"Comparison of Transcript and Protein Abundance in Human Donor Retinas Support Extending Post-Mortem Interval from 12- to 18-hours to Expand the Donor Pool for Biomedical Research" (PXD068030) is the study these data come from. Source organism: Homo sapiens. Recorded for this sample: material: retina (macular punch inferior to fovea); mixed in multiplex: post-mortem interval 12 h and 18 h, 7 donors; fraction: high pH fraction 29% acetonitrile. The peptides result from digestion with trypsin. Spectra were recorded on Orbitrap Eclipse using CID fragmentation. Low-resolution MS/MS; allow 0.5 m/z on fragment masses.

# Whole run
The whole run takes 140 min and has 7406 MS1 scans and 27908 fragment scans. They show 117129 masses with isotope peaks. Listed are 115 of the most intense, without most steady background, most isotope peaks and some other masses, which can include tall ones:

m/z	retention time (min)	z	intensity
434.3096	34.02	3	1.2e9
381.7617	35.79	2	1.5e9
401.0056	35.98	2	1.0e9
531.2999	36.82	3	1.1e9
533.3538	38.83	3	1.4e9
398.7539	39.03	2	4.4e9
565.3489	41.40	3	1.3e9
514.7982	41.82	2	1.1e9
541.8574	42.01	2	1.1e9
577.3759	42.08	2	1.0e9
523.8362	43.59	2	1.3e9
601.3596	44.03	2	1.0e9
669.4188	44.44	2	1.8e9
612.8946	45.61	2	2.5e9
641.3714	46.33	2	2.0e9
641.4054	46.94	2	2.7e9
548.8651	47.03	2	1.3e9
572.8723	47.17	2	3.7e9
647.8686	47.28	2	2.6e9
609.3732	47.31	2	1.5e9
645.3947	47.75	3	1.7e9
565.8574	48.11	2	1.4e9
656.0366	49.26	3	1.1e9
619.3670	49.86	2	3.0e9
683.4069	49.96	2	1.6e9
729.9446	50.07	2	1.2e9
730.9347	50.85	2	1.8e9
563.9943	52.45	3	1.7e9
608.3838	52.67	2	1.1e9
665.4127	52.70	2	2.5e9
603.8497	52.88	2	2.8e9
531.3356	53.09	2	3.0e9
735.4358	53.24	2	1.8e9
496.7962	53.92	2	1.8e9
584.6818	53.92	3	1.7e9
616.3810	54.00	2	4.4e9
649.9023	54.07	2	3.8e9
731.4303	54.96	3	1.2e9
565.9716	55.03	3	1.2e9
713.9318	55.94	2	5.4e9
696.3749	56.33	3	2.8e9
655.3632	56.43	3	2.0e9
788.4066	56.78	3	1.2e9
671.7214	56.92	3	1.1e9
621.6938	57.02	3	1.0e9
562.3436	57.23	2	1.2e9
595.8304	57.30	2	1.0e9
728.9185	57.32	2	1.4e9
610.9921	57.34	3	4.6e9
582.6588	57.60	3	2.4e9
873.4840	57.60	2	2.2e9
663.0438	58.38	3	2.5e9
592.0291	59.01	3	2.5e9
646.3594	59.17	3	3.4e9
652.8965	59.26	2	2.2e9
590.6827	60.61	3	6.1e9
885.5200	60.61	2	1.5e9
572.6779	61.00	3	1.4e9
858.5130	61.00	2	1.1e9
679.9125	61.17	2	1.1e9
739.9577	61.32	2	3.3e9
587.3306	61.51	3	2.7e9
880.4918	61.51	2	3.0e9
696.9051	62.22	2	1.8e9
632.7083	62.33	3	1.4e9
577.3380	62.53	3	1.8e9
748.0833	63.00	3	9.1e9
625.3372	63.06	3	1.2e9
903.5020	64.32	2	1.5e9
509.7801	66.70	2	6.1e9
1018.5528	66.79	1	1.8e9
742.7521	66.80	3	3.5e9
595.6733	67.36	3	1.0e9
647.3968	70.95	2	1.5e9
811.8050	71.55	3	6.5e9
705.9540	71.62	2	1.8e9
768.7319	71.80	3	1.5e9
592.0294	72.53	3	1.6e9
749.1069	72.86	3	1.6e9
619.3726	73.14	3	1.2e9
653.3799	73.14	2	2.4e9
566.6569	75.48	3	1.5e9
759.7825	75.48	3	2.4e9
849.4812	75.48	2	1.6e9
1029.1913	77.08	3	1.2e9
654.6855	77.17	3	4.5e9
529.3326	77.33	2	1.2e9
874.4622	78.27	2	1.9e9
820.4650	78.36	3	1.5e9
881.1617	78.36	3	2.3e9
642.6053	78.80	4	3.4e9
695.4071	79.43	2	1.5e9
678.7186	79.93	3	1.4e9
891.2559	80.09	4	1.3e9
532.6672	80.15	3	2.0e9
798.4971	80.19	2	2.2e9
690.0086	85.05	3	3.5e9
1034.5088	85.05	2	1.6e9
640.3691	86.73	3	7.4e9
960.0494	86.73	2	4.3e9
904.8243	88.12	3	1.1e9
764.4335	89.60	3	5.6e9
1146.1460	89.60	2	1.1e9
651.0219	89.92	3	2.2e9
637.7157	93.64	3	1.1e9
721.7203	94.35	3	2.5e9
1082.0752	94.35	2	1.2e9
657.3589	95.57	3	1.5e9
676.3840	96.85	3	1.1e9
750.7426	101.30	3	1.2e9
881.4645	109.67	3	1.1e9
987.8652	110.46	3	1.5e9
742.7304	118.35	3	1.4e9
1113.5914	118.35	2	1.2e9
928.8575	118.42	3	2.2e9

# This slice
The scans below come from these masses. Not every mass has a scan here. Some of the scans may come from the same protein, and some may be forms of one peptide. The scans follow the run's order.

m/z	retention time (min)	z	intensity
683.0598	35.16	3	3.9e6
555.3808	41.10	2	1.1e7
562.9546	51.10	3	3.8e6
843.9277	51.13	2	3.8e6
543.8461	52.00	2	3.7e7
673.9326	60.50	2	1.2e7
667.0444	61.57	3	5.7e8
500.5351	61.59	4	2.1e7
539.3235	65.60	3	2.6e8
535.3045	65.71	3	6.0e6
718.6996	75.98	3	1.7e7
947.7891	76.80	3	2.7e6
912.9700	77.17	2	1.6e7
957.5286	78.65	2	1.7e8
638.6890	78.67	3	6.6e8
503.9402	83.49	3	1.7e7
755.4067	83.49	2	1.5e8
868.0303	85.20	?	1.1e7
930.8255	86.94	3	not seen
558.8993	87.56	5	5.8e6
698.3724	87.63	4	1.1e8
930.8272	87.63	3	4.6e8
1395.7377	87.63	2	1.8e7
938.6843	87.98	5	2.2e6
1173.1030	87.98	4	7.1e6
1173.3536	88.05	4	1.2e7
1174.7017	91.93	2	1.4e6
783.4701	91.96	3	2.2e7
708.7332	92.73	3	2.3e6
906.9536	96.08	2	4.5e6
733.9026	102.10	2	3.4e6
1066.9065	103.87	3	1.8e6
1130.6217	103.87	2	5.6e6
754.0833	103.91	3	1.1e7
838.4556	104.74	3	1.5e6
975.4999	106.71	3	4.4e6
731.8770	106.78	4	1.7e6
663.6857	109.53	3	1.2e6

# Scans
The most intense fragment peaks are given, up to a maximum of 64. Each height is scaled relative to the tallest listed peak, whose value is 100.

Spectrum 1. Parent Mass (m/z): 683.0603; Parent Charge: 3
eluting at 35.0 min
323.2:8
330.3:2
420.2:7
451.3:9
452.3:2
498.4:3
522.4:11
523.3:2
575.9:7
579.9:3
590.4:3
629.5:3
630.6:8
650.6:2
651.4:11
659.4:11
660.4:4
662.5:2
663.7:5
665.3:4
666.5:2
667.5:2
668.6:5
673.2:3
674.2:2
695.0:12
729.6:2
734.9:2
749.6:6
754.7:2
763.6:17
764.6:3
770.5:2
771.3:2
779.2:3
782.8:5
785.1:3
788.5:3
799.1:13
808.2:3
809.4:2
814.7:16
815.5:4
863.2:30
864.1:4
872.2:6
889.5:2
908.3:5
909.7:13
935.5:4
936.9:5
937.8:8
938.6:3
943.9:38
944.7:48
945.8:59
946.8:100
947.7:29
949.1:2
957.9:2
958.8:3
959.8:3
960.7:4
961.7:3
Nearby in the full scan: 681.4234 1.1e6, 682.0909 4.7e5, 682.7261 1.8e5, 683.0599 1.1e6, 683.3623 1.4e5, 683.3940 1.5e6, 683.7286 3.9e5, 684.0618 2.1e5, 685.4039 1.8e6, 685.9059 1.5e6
Ranking:
1. [+304.2071]-LLEQGTLAEEHAK[+304.2071], 95%
Labelled peaks: 451.3 is y1, 452.3 is y1 13C, 522.4 is y2, 523.3 is y2 13C, 659.4 is y3, 695.0 is b10 2+, 763.6 is b11 2+, 799.1 is b12 2+, 946.8 is b6, 947.7 is b6 13C

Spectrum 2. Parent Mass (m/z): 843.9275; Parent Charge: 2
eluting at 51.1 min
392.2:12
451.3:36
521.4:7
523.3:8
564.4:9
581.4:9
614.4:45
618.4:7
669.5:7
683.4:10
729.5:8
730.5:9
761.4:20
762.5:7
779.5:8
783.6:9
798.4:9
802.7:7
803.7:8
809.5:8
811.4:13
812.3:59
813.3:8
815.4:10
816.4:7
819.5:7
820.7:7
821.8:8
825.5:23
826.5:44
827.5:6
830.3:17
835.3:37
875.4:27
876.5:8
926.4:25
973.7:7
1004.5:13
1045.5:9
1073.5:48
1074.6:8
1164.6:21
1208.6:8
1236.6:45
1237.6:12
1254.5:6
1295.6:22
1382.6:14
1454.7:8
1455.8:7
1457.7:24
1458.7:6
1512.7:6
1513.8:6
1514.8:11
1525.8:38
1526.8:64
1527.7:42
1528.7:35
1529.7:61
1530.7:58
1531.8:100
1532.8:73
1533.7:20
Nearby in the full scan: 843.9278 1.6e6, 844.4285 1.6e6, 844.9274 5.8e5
Ranking:
1. [+304.2071]-SMC[+57.0215]ENFYK[+304.2071], 99%
Labelled peaks: 392.2 is b1, 451.3 is y1, 523.3 is b2, 614.4 is y2, 683.4 is b3, 761.4 is y3, 762.5 is y3 13C, 812.3 is b4, 813.3 is b4 13C, 835.3 is precursor-H2O 2+, 875.4 is y4, 876.5 is y4 13C, 926.4 is b5, 1004.5 is y5, 1045.5 is a6, 1073.5 is b6, 1074.6 is b6 13C, 1164.6 is y6, 1208.6 is a7, 1236.6 is b7, 1237.6 is b7 13C, 1295.6 is y7

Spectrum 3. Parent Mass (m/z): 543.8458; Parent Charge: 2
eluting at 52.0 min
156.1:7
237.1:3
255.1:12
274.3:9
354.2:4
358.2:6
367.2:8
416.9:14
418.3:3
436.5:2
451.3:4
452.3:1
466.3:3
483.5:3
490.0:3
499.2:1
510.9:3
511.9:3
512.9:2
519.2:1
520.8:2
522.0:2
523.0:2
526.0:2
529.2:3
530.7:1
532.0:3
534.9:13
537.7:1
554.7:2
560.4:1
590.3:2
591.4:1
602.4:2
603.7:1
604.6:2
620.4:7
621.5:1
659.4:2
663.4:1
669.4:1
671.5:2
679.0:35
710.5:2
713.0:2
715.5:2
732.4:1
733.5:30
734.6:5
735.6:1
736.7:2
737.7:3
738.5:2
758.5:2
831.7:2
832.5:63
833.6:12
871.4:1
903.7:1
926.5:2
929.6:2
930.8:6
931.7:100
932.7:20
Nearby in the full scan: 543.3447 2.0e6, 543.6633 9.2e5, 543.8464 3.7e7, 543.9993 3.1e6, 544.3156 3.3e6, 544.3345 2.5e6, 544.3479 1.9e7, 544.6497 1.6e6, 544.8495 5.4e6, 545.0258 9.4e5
Ranking:
1. [+304.2071]-ITTIVVH, 99%
Labelled peaks: 156.1 is y1, 237.1 is y2-H2O, 255.1 is y2, 354.2 is y3, 418.3 is b1, 534.9 is precursor-H2O 2+, 602.4 is b3-H2O, 620.4 is b3, 621.5 is b3 13C, 715.5 is b4-H2O, 733.5 is b4, 734.6 is b4 13C, 832.5 is b5, 833.6 is b5 13C, 931.7 is b6, 932.7 is b6 13C

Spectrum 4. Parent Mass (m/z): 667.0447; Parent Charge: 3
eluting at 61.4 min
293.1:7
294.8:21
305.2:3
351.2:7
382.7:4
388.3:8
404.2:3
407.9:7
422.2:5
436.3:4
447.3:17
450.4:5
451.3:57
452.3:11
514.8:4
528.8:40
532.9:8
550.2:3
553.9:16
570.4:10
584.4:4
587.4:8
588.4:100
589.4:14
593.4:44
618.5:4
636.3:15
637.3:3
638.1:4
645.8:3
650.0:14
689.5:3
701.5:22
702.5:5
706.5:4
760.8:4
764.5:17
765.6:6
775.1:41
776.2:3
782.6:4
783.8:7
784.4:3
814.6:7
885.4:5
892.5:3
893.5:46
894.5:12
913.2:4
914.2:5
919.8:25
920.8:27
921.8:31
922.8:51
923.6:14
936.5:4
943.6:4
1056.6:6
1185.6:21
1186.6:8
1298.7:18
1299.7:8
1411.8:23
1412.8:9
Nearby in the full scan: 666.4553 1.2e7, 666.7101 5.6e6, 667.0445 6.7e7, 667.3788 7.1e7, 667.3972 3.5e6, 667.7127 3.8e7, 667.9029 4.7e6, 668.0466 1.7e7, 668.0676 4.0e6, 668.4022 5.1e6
Ranking:
1. [+304.2071]-MSIQEYELIHK[+304.2071], 99%
Labelled peaks: 294.8 is y2 2+, 351.2 is y3 2+, 407.9 is y4 2+, 436.3 is b1, 447.3 is b5 2+, 451.3 is y1, 452.3 is y1 13C, 528.8 is b6 2+, 553.9 is y6 2+, 570.4 is y2-H2O, 584.4 is b7-H2O 2+, 588.4 is y2, 589.4 is y2 13C, 593.4 is b7 2+, 636.3 is b3, 637.3 is b3 13C, 650.0 is b8 2+, 701.5 is y3, 702.5 is y3 13C, 706.5 is b9 2+, 764.5 is b4, 765.6 is b4 13C, 775.1 is b10 2+, 782.6 is y10 2+, 814.6 is y4, 893.5 is b5, 894.5 is b5 13C, 943.6 is y5, 1056.6 is b6, 1185.6 is b7, 1186.6 is b7 13C, 1298.7 is b8, 1299.7 is b8 13C, 1411.8 is b9, 1412.8 is b9 13C

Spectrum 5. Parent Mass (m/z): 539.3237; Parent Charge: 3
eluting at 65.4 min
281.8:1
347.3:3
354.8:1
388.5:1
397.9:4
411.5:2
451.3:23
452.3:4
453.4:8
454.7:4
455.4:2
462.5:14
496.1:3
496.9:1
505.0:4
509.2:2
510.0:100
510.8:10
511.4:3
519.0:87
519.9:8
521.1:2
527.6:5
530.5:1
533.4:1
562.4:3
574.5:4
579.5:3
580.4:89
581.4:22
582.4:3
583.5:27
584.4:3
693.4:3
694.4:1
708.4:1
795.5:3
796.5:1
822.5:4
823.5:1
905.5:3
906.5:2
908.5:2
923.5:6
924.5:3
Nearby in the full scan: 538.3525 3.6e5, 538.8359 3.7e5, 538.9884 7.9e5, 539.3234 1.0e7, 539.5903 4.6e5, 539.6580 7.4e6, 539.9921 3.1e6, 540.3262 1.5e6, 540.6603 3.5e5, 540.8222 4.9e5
Ranking:
1. [+304.2071]-FQTLELEK[+304.2071], 60%
2. [+304.2071]-QFLETIEK[+304.2071], 15%
3. anything else, 25%
Labelled peaks for the first candidate: 347.3 is y3 2+, 397.9 is b4 2+, 451.3 is y1, 452.3 is b1, 453.4 is b5-H2O 2+, 462.5 is b5 2+, 510.0 is b6-H2O 2+ or y6-H2O 2+, 519.0 is y6 2+ or b6 2+, 580.4 is y2 or b2, 583.5 is b7 2+, 693.4 is y3, 694.4 is y3 13C, 822.5 is y4, 823.5 is y4 13C, 905.5 is b5-H2O, 923.5 is b5, 924.5 is b5 13C

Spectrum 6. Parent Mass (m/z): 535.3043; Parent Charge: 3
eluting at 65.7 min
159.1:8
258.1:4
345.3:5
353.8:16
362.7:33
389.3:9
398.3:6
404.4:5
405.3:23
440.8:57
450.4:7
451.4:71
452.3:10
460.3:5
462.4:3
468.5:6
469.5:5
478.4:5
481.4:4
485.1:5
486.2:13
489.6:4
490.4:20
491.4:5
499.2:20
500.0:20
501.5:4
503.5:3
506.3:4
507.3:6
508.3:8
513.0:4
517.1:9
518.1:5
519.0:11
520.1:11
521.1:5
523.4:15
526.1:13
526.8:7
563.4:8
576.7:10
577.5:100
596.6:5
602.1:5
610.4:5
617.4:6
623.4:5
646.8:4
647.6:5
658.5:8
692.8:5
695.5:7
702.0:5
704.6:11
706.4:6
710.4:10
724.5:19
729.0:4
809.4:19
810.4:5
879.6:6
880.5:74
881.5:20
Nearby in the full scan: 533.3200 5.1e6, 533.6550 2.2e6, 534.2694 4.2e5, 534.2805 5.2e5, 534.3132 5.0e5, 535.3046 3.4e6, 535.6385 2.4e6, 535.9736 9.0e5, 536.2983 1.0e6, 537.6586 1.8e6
Ranking:
1. [+304.2071]-FEEVAWSK[+304.2071], 99%
Labelled peaks: 159.1 is imm(W), 362.7 is y3 2+, 389.3 is y4-H2O 2+, 398.3 is y4 2+, 405.3 is b4 2+, 440.8 is b5 2+, 451.4 is y1, 563.4 is b2-H2O, 577.5 is b7 2+, 710.4 is b3, 724.5 is y3, 809.4 is b4, 810.4 is b4 13C, 880.5 is b5, 881.5 is b5 13C

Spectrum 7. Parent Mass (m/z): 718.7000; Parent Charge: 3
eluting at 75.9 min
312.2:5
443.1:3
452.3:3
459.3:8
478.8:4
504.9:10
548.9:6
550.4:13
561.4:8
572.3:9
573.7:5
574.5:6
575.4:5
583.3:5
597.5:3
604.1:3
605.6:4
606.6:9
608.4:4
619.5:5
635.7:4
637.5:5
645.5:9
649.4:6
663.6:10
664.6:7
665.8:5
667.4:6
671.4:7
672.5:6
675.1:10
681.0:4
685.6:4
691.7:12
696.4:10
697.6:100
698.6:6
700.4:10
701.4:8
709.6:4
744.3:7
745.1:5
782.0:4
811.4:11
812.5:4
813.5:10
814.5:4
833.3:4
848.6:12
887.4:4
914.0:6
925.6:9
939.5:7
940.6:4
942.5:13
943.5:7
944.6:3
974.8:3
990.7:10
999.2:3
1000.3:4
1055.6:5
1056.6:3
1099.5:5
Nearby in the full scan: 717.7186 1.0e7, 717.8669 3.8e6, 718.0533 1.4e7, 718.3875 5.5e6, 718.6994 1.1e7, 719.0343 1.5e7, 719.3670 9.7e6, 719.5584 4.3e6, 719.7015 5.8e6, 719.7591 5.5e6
Ranking:
1. [+304.2071]-M[+15.9949]MLDQC[+57.0215]LELQLFHR, 70%
2. [+304.2071]-MM[+15.9949]LDQC[+57.0215]LELQLFHR, 25%
Labelled peaks for the first candidate: 312.2 is y2, 452.3 is b1, 459.3 is y3, 550.4 is b6 2+, 572.3 is y4, 583.3 is b2, 606.6 is b7 2+, 608.4 is y9 2+, 663.6 is y10-H2O 2+, 671.4 is b8 2+, 696.4 is b3, 700.4 is y5, 811.4 is b4, 812.5 is b4 13C, 813.5 is y6, 814.5 is y6 13C, 848.6 is b11 2+, 939.5 is b5, 940.6 is b5 13C, 942.5 is y7, 943.5 is y7 13C, 990.7 is b13 2+, 1055.6 is y8, 1056.6 is y8 13C, 1099.5 is b6

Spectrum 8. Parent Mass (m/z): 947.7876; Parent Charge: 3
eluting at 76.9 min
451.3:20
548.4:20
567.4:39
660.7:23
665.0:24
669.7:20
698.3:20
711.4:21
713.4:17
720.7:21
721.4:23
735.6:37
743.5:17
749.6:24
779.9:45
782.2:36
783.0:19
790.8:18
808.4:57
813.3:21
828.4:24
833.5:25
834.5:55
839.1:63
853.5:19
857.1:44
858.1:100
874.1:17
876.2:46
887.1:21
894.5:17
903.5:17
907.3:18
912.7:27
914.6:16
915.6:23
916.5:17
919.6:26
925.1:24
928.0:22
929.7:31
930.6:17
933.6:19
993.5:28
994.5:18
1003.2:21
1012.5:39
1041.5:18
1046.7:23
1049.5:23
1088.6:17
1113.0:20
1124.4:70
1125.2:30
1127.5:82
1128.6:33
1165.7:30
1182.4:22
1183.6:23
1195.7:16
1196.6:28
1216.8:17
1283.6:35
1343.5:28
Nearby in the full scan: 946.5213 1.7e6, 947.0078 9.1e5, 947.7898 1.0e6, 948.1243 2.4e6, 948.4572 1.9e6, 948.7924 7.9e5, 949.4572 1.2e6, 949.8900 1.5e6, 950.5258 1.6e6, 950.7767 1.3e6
Ranking:
1. [+304.2071]-YVPGSASMGTTMAGVDPFTGNSAYR, 90%
Labelled peaks: 567.4 is b2, 721.4 is b4, 735.6 is b12-H2O 2+, 743.5 is y14 2+, 779.9 is b13 2+, 808.4 is b14 2+ or b5, 858.1 is b15 2+, 915.6 is b16 2+, 1012.5 is y9, 1127.5 is y10, 1128.6 is y10 13C, 1283.6 is y12

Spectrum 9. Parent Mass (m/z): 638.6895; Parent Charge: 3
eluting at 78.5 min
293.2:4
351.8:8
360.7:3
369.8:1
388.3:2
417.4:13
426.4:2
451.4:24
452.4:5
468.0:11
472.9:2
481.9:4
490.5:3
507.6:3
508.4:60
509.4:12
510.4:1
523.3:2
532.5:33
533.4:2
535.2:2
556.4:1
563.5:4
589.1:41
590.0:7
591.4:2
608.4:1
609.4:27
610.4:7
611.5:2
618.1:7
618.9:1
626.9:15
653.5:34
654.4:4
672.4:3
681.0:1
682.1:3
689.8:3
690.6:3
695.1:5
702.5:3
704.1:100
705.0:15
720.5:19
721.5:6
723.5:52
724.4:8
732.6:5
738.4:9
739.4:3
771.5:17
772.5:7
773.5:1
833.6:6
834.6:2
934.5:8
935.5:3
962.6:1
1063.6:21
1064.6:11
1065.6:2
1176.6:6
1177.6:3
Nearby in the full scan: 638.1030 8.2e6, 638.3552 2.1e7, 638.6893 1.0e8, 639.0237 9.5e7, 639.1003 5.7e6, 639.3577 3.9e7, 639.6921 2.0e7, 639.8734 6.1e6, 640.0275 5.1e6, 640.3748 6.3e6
Ranking:
1. [+304.2071]-YGFVYELETGK[+304.2071], 99%
Labelled peaks: 417.4 is y5-H2O 2+, 426.4 is y5 2+, 451.4 is y1, 452.4 is y1 13C, 468.0 is b5 2+, 508.4 is y2, 509.4 is y2 13C, 523.3 is b6-H2O 2+, 532.5 is b6 2+, 589.1 is b7 2+, 609.4 is y3, 610.4 is y3 13C, 653.5 is b8 2+, 672.4 is b3, 704.1 is b9 2+, 720.5 is y4-H2O, 723.5 is b10-H2O 2+, 732.6 is b10 2+, 738.4 is y4, 739.4 is y4 13C, 771.5 is b4, 772.5 is b4 13C, 833.6 is y5-H2O, 834.6 is y5-H2O 13C, 934.5 is b5, 935.5 is b5 13C, 1063.6 is b6, 1064.6 is b6 13C, 1176.6 is b7, 1177.6 is b7 13C

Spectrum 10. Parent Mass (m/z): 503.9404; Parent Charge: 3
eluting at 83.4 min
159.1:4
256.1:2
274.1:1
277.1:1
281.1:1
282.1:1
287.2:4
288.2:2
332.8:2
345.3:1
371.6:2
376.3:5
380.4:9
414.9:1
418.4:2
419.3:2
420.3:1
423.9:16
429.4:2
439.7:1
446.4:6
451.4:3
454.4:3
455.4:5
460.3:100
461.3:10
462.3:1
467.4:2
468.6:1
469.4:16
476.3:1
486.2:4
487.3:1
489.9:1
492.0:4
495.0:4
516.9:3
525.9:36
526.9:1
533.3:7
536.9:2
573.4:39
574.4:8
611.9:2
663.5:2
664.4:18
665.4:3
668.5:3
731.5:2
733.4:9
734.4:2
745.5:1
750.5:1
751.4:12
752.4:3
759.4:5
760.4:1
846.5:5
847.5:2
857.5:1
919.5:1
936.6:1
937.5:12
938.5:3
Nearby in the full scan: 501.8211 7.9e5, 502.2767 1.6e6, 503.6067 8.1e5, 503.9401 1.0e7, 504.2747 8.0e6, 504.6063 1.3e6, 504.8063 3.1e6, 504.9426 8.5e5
Ranking:
1. [+304.2071]-DLMSWIN[+0.9840]GIR, 98%
Labelled peaks: 159.1 is imm(W), 287.2 is y5 2+, 380.4 is y6 2+, 423.9 is y7 2+, 460.3 is y4, 461.3 is y4 13C, 469.4 is b5 2+, 516.9 is b6-H2O 2+, 525.9 is b6 2+, 533.3 is b2, 573.4 is y5, 611.9 is b8 2+, 664.4 is b3, 665.4 is b3 13C, 668.5 is b9 2+, 733.4 is b4-H2O, 734.4 is b4-H2O 13C, 751.4 is b4, 752.4 is b4 13C, 759.4 is y6, 760.4 is y6 13C, 846.5 is y7, 847.5 is y7 13C, 937.5 is b5, 938.5 is b5 13C

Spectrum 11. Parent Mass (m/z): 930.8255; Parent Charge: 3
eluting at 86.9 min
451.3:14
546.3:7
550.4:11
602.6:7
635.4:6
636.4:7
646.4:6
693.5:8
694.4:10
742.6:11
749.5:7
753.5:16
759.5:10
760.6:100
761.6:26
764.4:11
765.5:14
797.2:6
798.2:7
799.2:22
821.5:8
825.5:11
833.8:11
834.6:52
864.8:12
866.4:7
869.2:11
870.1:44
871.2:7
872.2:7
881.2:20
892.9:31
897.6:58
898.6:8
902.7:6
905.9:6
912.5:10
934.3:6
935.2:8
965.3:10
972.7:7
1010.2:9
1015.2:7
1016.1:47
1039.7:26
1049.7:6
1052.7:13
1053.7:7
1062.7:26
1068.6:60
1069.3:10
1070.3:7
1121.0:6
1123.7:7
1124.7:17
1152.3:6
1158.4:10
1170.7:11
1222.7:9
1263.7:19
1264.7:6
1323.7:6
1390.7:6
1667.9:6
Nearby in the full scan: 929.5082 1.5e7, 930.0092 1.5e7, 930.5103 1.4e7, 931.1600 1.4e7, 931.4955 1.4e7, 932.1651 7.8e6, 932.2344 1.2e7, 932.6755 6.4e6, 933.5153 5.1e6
Ranking:
1. [+304.2071]-GC[+57.0215]DALNSSLTC[+57.0215]LAAEYPIVK[+304.2071], 90%
Labelled peaks: 451.3 is y1, 550.4 is y2, 646.4 is y3-NH3, 742.6 is b11 2+ or y4-H2O, 760.6 is y4, 761.6 is y4 13C, 799.2 is b12 2+, 821.5 is b5, 825.5 is b13-H2O 2+, 834.6 is b13 2+, 870.1 is b14 2+, 1016.1 is b16 2+, 1052.7 is y6, 1053.7 is y6 13C, 1068.6 is y17-H2O 2+, 1123.7 is y7, 1170.7 is b19 2+, 1222.7 is b9, 1323.7 is b10, 1667.9 is b13

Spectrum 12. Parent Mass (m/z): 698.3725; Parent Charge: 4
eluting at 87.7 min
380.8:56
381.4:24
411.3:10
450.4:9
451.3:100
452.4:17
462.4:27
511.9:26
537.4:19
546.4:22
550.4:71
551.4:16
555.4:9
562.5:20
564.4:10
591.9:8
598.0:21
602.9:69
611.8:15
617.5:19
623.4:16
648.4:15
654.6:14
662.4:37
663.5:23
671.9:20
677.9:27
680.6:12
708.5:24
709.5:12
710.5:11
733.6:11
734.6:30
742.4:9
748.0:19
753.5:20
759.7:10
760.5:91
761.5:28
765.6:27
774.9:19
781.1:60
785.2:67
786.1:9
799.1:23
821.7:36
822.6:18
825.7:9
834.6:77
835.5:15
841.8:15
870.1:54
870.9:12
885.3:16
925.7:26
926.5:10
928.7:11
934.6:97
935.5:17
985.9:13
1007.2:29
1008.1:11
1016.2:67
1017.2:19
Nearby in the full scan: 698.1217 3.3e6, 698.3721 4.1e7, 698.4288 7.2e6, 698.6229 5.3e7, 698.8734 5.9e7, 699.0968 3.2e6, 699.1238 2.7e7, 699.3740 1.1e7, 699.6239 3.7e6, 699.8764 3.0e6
The same neutral mass as scan 11, in a different charge state. Recurring here: that scan's b12 2+, b13 2+, b14 2+, b16 2+, y1, y2 and y4.
Ranking:
1. [+304.2071]-GC[+57.0215]DALNSSLTC[+57.0215]LAAEYPIVK[+304.2071], 99%
Labelled peaks: 380.8 is y4 2+, 451.3 is y1, 452.4 is y1 13C, 462.4 is y5 2+, 550.4 is y2, 551.4 is y2 13C, 562.5 is y7 2+, 662.4 is b10 2+, 663.5 is y3, 734.6 is y10 2+, 742.4 is b11 2+, 760.5 is y4, 761.5 is y4 13C, 785.2 is y11 2+, 799.1 is b12 2+, 834.6 is b13 2+, 841.8 is y12 2+, 870.1 is b14 2+, 885.3 is y13 2+, 928.7 is y14 2+, 934.6 is b15 2+, 1016.2 is b16 2+

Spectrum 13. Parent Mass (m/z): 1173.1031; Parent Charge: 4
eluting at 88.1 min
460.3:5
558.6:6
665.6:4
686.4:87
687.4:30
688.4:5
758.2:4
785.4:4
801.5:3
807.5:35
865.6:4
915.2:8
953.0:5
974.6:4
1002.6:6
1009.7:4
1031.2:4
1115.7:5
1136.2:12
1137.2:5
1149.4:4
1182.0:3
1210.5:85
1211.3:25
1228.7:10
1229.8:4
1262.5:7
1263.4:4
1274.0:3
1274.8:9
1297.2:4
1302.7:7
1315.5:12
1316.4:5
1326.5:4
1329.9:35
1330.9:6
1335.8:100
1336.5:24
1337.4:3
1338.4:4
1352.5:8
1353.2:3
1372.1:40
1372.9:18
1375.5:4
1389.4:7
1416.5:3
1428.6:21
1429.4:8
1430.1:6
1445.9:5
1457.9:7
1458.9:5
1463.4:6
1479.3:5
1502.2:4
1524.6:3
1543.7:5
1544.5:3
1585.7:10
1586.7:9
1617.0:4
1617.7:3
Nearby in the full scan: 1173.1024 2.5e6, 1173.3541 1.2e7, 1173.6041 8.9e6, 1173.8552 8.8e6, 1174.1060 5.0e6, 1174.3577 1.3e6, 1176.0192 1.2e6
Ranking:
1. [+304.2071]-SLAANLQLLTQGQSEQK[+304.2071]PLILTEDDDEDDDVPEGVER, 99%
Labelled peaks: 460.3 is y4, 686.4 is y6, 687.4 is y6 13C, 785.4 is y7, 1002.6 is b7, 1031.2 is y18 2+, 1115.7 is b8, 1136.2 is y20 2+, 1210.5 is b17 2+, 1228.7 is b9, 1229.8 is b9 13C, 1315.5 is b19 2+, 1329.9 is b10, 1330.9 is b10 13C, 1372.1 is b20 2+, 1416.5 is y22 2+, 1428.6 is b21 2+, 1457.9 is b11, 1458.9 is b11 13C, 1543.7 is b23 2+, 1617.0 is y26 2+

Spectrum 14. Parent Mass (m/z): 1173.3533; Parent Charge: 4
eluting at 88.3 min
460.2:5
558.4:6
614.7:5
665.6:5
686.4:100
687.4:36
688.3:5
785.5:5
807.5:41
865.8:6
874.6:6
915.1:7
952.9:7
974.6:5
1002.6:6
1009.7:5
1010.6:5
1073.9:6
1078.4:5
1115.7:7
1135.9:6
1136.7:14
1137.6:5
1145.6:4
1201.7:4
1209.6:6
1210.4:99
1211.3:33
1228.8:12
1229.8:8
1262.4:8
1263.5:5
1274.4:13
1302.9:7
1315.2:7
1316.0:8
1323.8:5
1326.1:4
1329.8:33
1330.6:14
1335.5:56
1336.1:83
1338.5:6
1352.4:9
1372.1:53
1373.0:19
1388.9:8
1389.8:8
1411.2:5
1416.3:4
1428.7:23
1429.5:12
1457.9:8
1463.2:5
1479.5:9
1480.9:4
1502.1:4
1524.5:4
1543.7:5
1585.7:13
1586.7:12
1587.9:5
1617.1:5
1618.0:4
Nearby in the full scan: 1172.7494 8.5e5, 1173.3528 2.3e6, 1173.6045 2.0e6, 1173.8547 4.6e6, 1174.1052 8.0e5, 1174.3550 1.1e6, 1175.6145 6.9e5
Ranking:
1. [+304.2071]-SLAANLQLLTQGQSEQK[+304.2071]PLILTEDDDEDDDVPEGVER with an M+1 precursor, 85%
2. anything else, 15%
Labelled peaks: 460.2 is y4, 686.4 is y6, 687.4 is y6 13C, 785.5 is y7, 874.6 is b6, 1002.6 is b7, 1115.7 is b8, 1210.4 is b17 2+, 1228.8 is b9, 1229.8 is b9 13C, 1329.8 is b10, 1330.6 is b10 13C, 1352.4 is y21 2+, 1372.1 is b20 2+, 1416.3 is y22 2+, 1428.7 is b21 2+, 1457.9 is b11, 1480.9 is y23 2+, 1524.5 is y24 2+, 1543.7 is b23 2+, 1617.1 is y26 2+

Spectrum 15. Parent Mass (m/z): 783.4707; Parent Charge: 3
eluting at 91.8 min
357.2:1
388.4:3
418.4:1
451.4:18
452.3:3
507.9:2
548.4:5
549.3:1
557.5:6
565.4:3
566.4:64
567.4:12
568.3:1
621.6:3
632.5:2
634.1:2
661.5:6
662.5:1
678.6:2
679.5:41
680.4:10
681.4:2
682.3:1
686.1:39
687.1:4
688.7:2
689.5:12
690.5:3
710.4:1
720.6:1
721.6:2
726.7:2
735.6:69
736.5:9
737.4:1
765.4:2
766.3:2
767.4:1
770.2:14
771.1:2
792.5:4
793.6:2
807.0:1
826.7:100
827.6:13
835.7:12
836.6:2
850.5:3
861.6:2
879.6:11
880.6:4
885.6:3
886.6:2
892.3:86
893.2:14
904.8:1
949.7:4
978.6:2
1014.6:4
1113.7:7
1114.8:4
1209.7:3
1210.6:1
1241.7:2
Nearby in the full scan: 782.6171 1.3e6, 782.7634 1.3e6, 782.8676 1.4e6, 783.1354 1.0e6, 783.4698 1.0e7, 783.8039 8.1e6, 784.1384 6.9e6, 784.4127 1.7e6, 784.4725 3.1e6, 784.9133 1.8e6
Ranking:
1. [+304.2071]-IASLPVEVQEVSLLDK[+304.2071], 99%
Labelled peaks: 451.4 is y1, 452.3 is y1 13C, 557.5 is b8 2+, 566.4 is y2, 567.4 is y2 13C, 621.6 is b9 2+, 679.5 is y3, 680.4 is y3 13C, 686.1 is b10 2+, 689.5 is b4, 690.5 is b4 13C, 735.6 is b11 2+, 770.2 is b12-H2O 2+, 792.5 is y4, 793.6 is y4 13C, 826.7 is b13-H2O 2+, 835.7 is b13 2+, 879.6 is y5, 880.6 is y5 13C, 885.6 is b6, 886.6 is b6 13C, 892.3 is b14 2+, 949.7 is b15 2+, 1014.6 is b7, 1113.7 is b8, 1114.8 is b8 13C, 1241.7 is b9

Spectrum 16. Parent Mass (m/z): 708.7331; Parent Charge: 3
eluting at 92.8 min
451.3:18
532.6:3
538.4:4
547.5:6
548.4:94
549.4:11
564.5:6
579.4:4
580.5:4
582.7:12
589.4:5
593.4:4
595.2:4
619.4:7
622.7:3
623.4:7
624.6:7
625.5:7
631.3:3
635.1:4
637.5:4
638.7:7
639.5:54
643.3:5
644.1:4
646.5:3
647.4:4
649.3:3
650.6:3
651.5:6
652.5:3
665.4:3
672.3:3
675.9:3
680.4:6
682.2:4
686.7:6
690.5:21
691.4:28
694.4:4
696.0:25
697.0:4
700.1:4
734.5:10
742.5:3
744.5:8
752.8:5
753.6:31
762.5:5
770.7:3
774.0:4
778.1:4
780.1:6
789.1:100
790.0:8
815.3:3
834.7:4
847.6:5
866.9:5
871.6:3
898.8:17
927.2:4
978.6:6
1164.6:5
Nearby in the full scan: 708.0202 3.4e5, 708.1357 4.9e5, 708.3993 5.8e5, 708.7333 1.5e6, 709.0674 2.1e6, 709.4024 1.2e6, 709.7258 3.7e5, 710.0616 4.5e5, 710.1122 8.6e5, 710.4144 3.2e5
Ranking:
1. [+304.2071]-N[+0.9840]QTLTDWLLDAPK[+304.2071], 75%
2. [+304.2071]-NQ[+0.9840]TLTDWLLDAPK[+304.2071], 20%
Labelled peaks for the first candidate: 451.3 is y1, 548.4 is y2, 549.4 is y2 13C, 582.7 is b7 2+, 619.4 is y3, 639.5 is b8 2+, 649.3 is b3, 696.0 is b9 2+, 734.5 is y4, 744.5 is b10-H2O 2+ or b4-H2O, 753.6 is b10 2+, 762.5 is b4, 789.1 is b11 2+ or y11 2+, 847.6 is y5, 978.6 is b6, 1164.6 is b7

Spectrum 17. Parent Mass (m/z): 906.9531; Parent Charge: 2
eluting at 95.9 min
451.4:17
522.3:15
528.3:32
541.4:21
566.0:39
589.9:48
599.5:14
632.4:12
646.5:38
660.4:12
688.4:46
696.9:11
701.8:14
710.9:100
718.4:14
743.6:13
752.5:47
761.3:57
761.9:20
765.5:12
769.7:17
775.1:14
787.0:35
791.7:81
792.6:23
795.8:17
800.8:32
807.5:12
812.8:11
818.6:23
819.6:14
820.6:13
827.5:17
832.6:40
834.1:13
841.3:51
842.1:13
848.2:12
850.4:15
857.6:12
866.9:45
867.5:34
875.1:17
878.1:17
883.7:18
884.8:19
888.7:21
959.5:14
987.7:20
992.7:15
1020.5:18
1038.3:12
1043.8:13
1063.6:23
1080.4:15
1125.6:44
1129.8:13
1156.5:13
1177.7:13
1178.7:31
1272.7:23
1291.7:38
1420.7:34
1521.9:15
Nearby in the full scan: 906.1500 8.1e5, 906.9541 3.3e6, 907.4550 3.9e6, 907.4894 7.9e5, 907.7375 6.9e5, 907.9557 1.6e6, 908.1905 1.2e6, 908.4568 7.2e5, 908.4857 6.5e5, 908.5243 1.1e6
Ranking:
1. [+304.2071]-VHFPFMDIETC[+57.0215]I, 99%
Labelled peaks: 522.3 is y4, 541.4 is b2, 589.9 is b7 2+, 646.5 is b8 2+, 660.4 is a3, 688.4 is b3, 710.9 is b9 2+, 1063.6 is b6, 1125.6 is y9, 1178.7 is b7, 1272.7 is y10, 1291.7 is b8, 1420.7 is b9, 1521.9 is b10

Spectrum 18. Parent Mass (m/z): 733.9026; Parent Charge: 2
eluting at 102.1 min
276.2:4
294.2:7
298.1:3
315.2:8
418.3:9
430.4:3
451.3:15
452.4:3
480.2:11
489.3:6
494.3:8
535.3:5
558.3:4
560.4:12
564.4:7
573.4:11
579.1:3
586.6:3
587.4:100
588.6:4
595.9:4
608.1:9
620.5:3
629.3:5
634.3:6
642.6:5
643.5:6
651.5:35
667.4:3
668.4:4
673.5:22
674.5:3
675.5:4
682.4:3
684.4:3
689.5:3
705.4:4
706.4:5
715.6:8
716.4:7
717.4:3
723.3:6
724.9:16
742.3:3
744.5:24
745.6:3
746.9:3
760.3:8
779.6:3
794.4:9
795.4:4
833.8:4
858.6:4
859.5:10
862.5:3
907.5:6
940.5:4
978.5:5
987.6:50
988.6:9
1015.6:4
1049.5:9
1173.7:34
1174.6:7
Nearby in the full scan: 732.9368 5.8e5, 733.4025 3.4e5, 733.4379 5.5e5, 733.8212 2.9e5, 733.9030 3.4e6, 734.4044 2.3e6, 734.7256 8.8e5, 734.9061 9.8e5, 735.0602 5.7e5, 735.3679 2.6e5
Ranking:
1. [+304.2071]-LAALADQWQF, 99%
Labelled peaks: 276.2 is y2-H2O, 294.2 is y2, 418.3 is b1, 480.2 is y3, 489.3 is b2, 560.4 is b3, 608.1 is y4, 673.5 is b4, 674.5 is b4 13C, 705.4 is y5-H2O, 723.3 is y5, 724.9 is precursor-H2O 2+, 744.5 is b5, 745.6 is b5 13C, 794.4 is y6, 795.4 is y6 13C, 859.5 is b6, 907.5 is y7, 978.5 is y8, 987.6 is b7, 988.6 is b7 13C, 1049.5 is y9, 1173.7 is b8, 1174.6 is b8 13C

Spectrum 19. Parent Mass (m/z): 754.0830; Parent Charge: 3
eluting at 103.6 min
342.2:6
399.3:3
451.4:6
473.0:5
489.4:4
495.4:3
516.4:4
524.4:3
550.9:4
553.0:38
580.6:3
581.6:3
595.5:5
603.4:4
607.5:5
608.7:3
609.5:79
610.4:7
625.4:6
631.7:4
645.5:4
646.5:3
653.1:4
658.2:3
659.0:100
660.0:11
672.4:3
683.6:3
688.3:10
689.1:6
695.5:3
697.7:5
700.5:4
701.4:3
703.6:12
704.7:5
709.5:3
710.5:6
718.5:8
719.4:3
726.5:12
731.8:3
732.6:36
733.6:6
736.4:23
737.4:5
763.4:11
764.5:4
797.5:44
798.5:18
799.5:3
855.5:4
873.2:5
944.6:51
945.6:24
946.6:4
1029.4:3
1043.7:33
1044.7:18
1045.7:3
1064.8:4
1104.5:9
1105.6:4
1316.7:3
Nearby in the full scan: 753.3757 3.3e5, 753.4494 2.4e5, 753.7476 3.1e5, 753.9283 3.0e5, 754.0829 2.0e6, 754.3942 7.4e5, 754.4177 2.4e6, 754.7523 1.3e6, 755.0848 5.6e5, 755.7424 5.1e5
Ranking:
1. [+304.2071]-AINC[+57.0215]PEDIVFPALDILR, 99%
Labelled peaks: 399.3 is y7 2+, 473.0 is y8 2+, 489.4 is b2, 516.4 is y4, 553.0 is b7 2+, 603.4 is b3, 609.5 is b8 2+, 659.0 is b9 2+, 700.5 is y6, 732.6 is b10 2+, 763.4 is b4, 764.5 is b4 13C, 797.5 is y7, 798.5 is y7 13C, 944.6 is y8, 945.6 is y8 13C, 1043.7 is y9 or b16 2+, 1104.5 is b7, 1105.6 is b7 13C, 1316.7 is b9

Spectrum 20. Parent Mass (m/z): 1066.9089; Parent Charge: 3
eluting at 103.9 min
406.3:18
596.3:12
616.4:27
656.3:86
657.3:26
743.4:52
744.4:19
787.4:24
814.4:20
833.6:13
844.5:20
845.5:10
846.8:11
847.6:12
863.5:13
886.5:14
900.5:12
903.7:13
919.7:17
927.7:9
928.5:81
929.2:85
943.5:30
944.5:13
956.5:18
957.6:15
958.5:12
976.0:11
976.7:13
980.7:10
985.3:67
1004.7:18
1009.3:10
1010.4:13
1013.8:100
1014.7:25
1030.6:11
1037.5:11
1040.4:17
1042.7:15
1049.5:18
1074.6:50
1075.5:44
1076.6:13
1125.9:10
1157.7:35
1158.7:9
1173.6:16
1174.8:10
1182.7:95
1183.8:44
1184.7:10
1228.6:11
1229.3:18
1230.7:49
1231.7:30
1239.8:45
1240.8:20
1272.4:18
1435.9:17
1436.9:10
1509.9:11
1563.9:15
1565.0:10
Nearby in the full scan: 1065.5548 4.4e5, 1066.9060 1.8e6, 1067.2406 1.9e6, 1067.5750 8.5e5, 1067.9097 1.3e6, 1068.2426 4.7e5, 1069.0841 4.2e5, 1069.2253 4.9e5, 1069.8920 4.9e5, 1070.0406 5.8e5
Ranking:
1. [+304.2071]-TPLPNEILGPVEQYLGVPYASPPTGER, 99%
Labelled peaks: 406.3 is b1, 616.4 is b3, 656.3 is y6, 657.3 is y6 13C, 743.4 is y7, 744.4 is y7 13C, 814.4 is y8, 919.7 is b14-H2O 2+, 928.5 is b14 2+, 956.5 is b6, 980.7 is y18 2+, 985.3 is b15 2+, 1004.7 is b16-H2O 2+, 1009.3 is y19 2+, 1013.8 is b16 2+, 1074.6 is y10, 1173.6 is y11, 1174.8 is y11 13C, 1182.7 is b8, 1183.8 is b8 13C, 1228.6 is b20 2+, 1230.7 is y12, 1231.7 is y12 13C, 1239.8 is b9, 1240.8 is b9 13C, 1272.4 is b21 2+, 1435.9 is b11, 1436.9 is b11 13C

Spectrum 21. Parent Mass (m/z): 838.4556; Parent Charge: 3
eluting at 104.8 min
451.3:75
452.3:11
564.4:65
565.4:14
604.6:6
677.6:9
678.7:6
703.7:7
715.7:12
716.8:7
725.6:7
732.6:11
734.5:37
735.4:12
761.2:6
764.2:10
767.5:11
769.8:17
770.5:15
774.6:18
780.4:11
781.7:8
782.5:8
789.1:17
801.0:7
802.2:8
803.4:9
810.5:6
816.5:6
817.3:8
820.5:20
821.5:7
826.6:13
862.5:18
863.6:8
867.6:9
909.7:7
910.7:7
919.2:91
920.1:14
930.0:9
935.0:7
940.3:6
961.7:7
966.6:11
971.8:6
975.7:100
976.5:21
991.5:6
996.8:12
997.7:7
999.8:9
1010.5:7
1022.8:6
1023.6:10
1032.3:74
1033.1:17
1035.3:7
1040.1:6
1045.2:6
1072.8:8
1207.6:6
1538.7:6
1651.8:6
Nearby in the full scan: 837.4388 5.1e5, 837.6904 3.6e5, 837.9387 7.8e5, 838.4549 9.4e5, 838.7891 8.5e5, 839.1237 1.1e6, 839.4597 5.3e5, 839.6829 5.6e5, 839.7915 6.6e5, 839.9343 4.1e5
Ranking:
1. MTLVASEDYGDTLAAIQGLLK[+304.2071], 99%
Labelled peaks: 451.3 is y1, 452.3 is y1 13C, 564.4 is y2, 565.4 is y2 13C, 677.6 is y3, 725.6 is b14-H2O 2+, 734.5 is y4, 735.4 is y4 13C, 769.8 is b15 2+, 826.6 is b16 2+, 862.5 is y5, 863.6 is y5 13C, 919.2 is b18 2+, 966.6 is b19-H2O 2+, 975.7 is y6, 976.5 is y6 13C, 999.8 is y16 2+, 1010.5 is b9, 1032.3 is b20 2+, 1035.3 is y17 2+, 1538.7 is b15, 1651.8 is b16

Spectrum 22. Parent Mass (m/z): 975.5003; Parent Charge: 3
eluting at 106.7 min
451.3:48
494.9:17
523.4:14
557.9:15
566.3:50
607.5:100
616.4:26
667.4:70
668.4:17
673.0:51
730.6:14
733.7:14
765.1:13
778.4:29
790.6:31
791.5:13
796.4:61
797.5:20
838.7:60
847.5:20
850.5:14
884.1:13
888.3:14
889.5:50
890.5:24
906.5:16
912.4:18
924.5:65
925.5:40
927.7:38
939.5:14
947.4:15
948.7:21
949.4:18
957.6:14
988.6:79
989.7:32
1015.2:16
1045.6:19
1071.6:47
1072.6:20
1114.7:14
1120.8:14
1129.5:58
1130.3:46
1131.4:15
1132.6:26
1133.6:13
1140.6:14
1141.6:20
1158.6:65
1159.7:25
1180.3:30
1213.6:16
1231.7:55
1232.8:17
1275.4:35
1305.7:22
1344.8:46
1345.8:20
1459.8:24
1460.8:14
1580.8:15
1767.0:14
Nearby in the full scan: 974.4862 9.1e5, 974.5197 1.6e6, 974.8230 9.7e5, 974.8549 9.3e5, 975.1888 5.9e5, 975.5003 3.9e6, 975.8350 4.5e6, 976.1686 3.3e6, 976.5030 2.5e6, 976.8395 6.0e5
Ranking:
1. [+304.2071]-ALADDVVGSVLDC[+57.0215]FSFQETDK[+304.2071], 99%
Labelled peaks: 451.3 is y1, 494.9 is b7 2+, 523.4 is b8 2+, 566.3 is y2, 607.5 is b10-H2O 2+, 616.4 is b10 2+, 667.4 is y3, 668.4 is y3 13C, 673.0 is b11 2+, 730.6 is b12 2+, 778.4 is y4-H2O, 790.6 is b5 or y10 2+, 796.4 is y4, 797.5 is y4 13C, 847.5 is y11 2+, 884.1 is b14 2+, 889.5 is b6, 890.5 is b6 13C, 906.5 is y5-H2O, 924.5 is y5, 925.5 is y5 13C, 927.7 is b15 2+, 988.6 is b7, 989.7 is b7 13C, 1045.6 is b8, 1071.6 is y6, 1072.6 is y6 13C, 1114.7 is b9-H2O, 1120.8 is b18-H2O 2+, 1129.5 is b18 2+, 1132.6 is b9, 1133.6 is b9 13C, 1140.6 is y7-H2O, 1141.6 is y7-NH3, 1158.6 is y7, 1159.7 is y7 13C, 1180.3 is b19 2+, 1231.7 is b10, 1232.8 is b10 13C, 1275.4 is y20 2+, 1305.7 is y8, 1344.8 is b11, 1345.8 is b11 13C, 1459.8 is b12, 1460.8 is b12 13C, 1580.8 is y10, 1767.0 is b14

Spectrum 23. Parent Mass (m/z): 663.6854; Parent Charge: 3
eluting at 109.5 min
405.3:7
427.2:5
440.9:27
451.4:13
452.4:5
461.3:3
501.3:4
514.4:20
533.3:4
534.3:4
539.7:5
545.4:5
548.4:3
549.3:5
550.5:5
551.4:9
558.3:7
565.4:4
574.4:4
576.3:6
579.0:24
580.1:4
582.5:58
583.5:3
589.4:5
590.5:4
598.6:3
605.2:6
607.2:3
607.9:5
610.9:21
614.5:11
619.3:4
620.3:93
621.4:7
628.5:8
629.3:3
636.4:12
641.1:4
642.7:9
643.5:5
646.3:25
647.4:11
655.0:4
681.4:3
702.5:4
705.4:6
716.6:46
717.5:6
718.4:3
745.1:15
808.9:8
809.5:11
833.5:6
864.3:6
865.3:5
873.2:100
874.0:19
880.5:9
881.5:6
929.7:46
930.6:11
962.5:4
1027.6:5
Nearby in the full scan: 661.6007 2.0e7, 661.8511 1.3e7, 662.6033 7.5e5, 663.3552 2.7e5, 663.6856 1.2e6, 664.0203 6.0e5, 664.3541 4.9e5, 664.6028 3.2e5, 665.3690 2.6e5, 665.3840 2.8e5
Ranking:
1. [+304.2071]-AGTFQAFEQFGQQLL, 90%
Labelled peaks: 440.9 is b6 2+, 501.3 is y4, 514.4 is b7 2+, 558.3 is y5, 579.0 is b8 2+, 642.7 is b9 2+, 681.4 is b4, 705.4 is y6, 716.6 is b10 2+, 745.1 is b11 2+, 808.9 is b12 2+, 809.5 is b5, 833.5 is y7, 873.2 is b13 2+, 880.5 is b6, 881.5 is b6 13C, 929.7 is b14 2+, 962.5 is y8, 1027.6 is b7

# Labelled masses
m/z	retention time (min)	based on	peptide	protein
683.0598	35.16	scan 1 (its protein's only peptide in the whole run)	[+304.2071]-LLEQGTLAEEHAK[+304.2071]	MAPK4 (rests on one peptide)
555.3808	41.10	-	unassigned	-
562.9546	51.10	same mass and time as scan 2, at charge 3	[+304.2071]-SMC[+57.0215]ENFYK[+304.2071]	SYNJ1
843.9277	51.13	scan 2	[+304.2071]-SMC[+57.0215]ENFYK[+304.2071]	SYNJ1
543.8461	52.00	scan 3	[+304.2071]-ITTIVVH	PDC
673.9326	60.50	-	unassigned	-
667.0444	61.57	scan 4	[+304.2071]-MSIQEYELIHK[+304.2071]	PDC
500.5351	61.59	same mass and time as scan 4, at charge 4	[+304.2071]-MSIQEYELIHK[+304.2071]	PDC
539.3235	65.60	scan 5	[+304.2071]-FQTLELEK[+304.2071] (uncertain)	-
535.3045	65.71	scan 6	[+304.2071]-FEEVAWSK[+304.2071]	NLGN4X (or a close relative)
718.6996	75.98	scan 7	[+304.2071]-M[+15.9949]MLDQC[+57.0215]LELQLFHR (site uncertain)	SPTAN1
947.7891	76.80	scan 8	[+304.2071]-YVPGSASMGTTMAGVDPFTGNSAYR	PLAA
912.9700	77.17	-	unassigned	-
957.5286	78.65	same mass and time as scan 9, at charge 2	[+304.2071]-YGFVYELETGK[+304.2071]	PDC
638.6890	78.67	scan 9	[+304.2071]-YGFVYELETGK[+304.2071]	PDC
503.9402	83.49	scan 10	[+304.2071]-DLMSWIN[+0.9840]GIR	SPTAN1
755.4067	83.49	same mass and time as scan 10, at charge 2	[+304.2071]-DLMSWIN[+0.9840]GIR	SPTAN1
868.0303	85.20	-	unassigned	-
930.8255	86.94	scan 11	[+304.2071]-GC[+57.0215]DALNSSLTC[+57.0215]LAAEYPIVK[+304.2071]	PDC
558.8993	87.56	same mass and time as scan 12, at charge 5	[+304.2071]-GC[+57.0215]DALNSSLTC[+57.0215]LAAEYPIVK[+304.2071]	PDC
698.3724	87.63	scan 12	[+304.2071]-GC[+57.0215]DALNSSLTC[+57.0215]LAAEYPIVK[+304.2071]	PDC
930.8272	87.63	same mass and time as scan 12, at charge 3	[+304.2071]-GC[+57.0215]DALNSSLTC[+57.0215]LAAEYPIVK[+304.2071]	PDC
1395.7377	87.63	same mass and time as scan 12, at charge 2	[+304.2071]-GC[+57.0215]DALNSSLTC[+57.0215]LAAEYPIVK[+304.2071]	PDC
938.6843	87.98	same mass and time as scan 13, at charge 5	[+304.2071]-SLAANLQLLTQGQSEQK[+304.2071]PLILTEDDDEDDDVPEGVER	TBCD
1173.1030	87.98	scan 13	[+304.2071]-SLAANLQLLTQGQSEQK[+304.2071]PLILTEDDDEDDDVPEGVER	TBCD
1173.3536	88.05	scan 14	[+304.2071]-SLAANLQLLTQGQSEQK[+304.2071]PLILTEDDDEDDDVPEGVER with an M+1 precursor	TBCD
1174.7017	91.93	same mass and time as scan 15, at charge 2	[+304.2071]-IASLPVEVQEVSLLDK[+304.2071]	RPRD1A
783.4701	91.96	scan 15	[+304.2071]-IASLPVEVQEVSLLDK[+304.2071]	RPRD1A
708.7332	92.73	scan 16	[+304.2071]-N[+0.9840]QTLTDWLLDAPK[+304.2071] (site uncertain)	SYNJ1
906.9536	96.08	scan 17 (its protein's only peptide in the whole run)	[+304.2071]-VHFPFMDIETC[+57.0215]I	SLC1A2 (rests on one peptide)
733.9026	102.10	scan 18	[+304.2071]-LAALADQWQF	SPTAN1
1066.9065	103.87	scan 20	[+304.2071]-TPLPNEILGPVEQYLGVPYASPPTGER	NLGN4X
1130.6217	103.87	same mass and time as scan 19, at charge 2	[+304.2071]-AINC[+57.0215]PEDIVFPALDILR	PLAA
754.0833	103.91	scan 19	[+304.2071]-AINC[+57.0215]PEDIVFPALDILR	PLAA
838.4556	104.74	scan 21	MTLVASEDYGDTLAAIQGLLK[+304.2071]	SPTAN1
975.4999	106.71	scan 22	[+304.2071]-ALADDVVGSVLDC[+57.0215]FSFQETDK[+304.2071]	TBCD
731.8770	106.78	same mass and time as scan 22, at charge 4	[+304.2071]-ALADDVVGSVLDC[+57.0215]FSFQETDK[+304.2071]	TBCD
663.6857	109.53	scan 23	[+304.2071]-AGTFQAFEQFGQQLL	SPTAN1

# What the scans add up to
- Scans 2 and 16: 2 peptides of Synaptojanin-1 (SYNJ1, O43426). These scans cover residues 519-526 and 555-567 of its 1573 residues.
- Scans 3, 4, 9, 11 and 12: 4 peptides of Phosducin (PDC, P20941). These scans cover residues 72-82, 111-121, 133-139 and 147-166 of its 246 residues.
- Scans 6 and 20: 2 peptides of Neuroligin-4, X-linked (NLGN4X, Q8N0W4). These scans cover residues 60-86 and 554-561 of its 816 residues. 1 of the peptides could also come from a close relative.
- Scans 7, 10, 18, 21 and 23: 5 peptides of Spectrin alpha chain, non-erythrocytic 1 (SPTAN1, Q13813). These scans cover residues 1350-1359, 1392-1406, 1439-1452, 1633-1642 and 1890-1910 of its 2472 residues.
- Scans 8 and 19: 2 peptides of Phospholipase A-2-activating protein (PLAA, Q9Y263). These scans cover residues 500-524 and 602-618 of its 795 residues.
- Scans 13, 14 and 22: 2 peptides of Tubulin-specific chaperone D (TBCD, Q9BTW9). These scans cover residues 324-360 and 394-414 of its 1192 residues.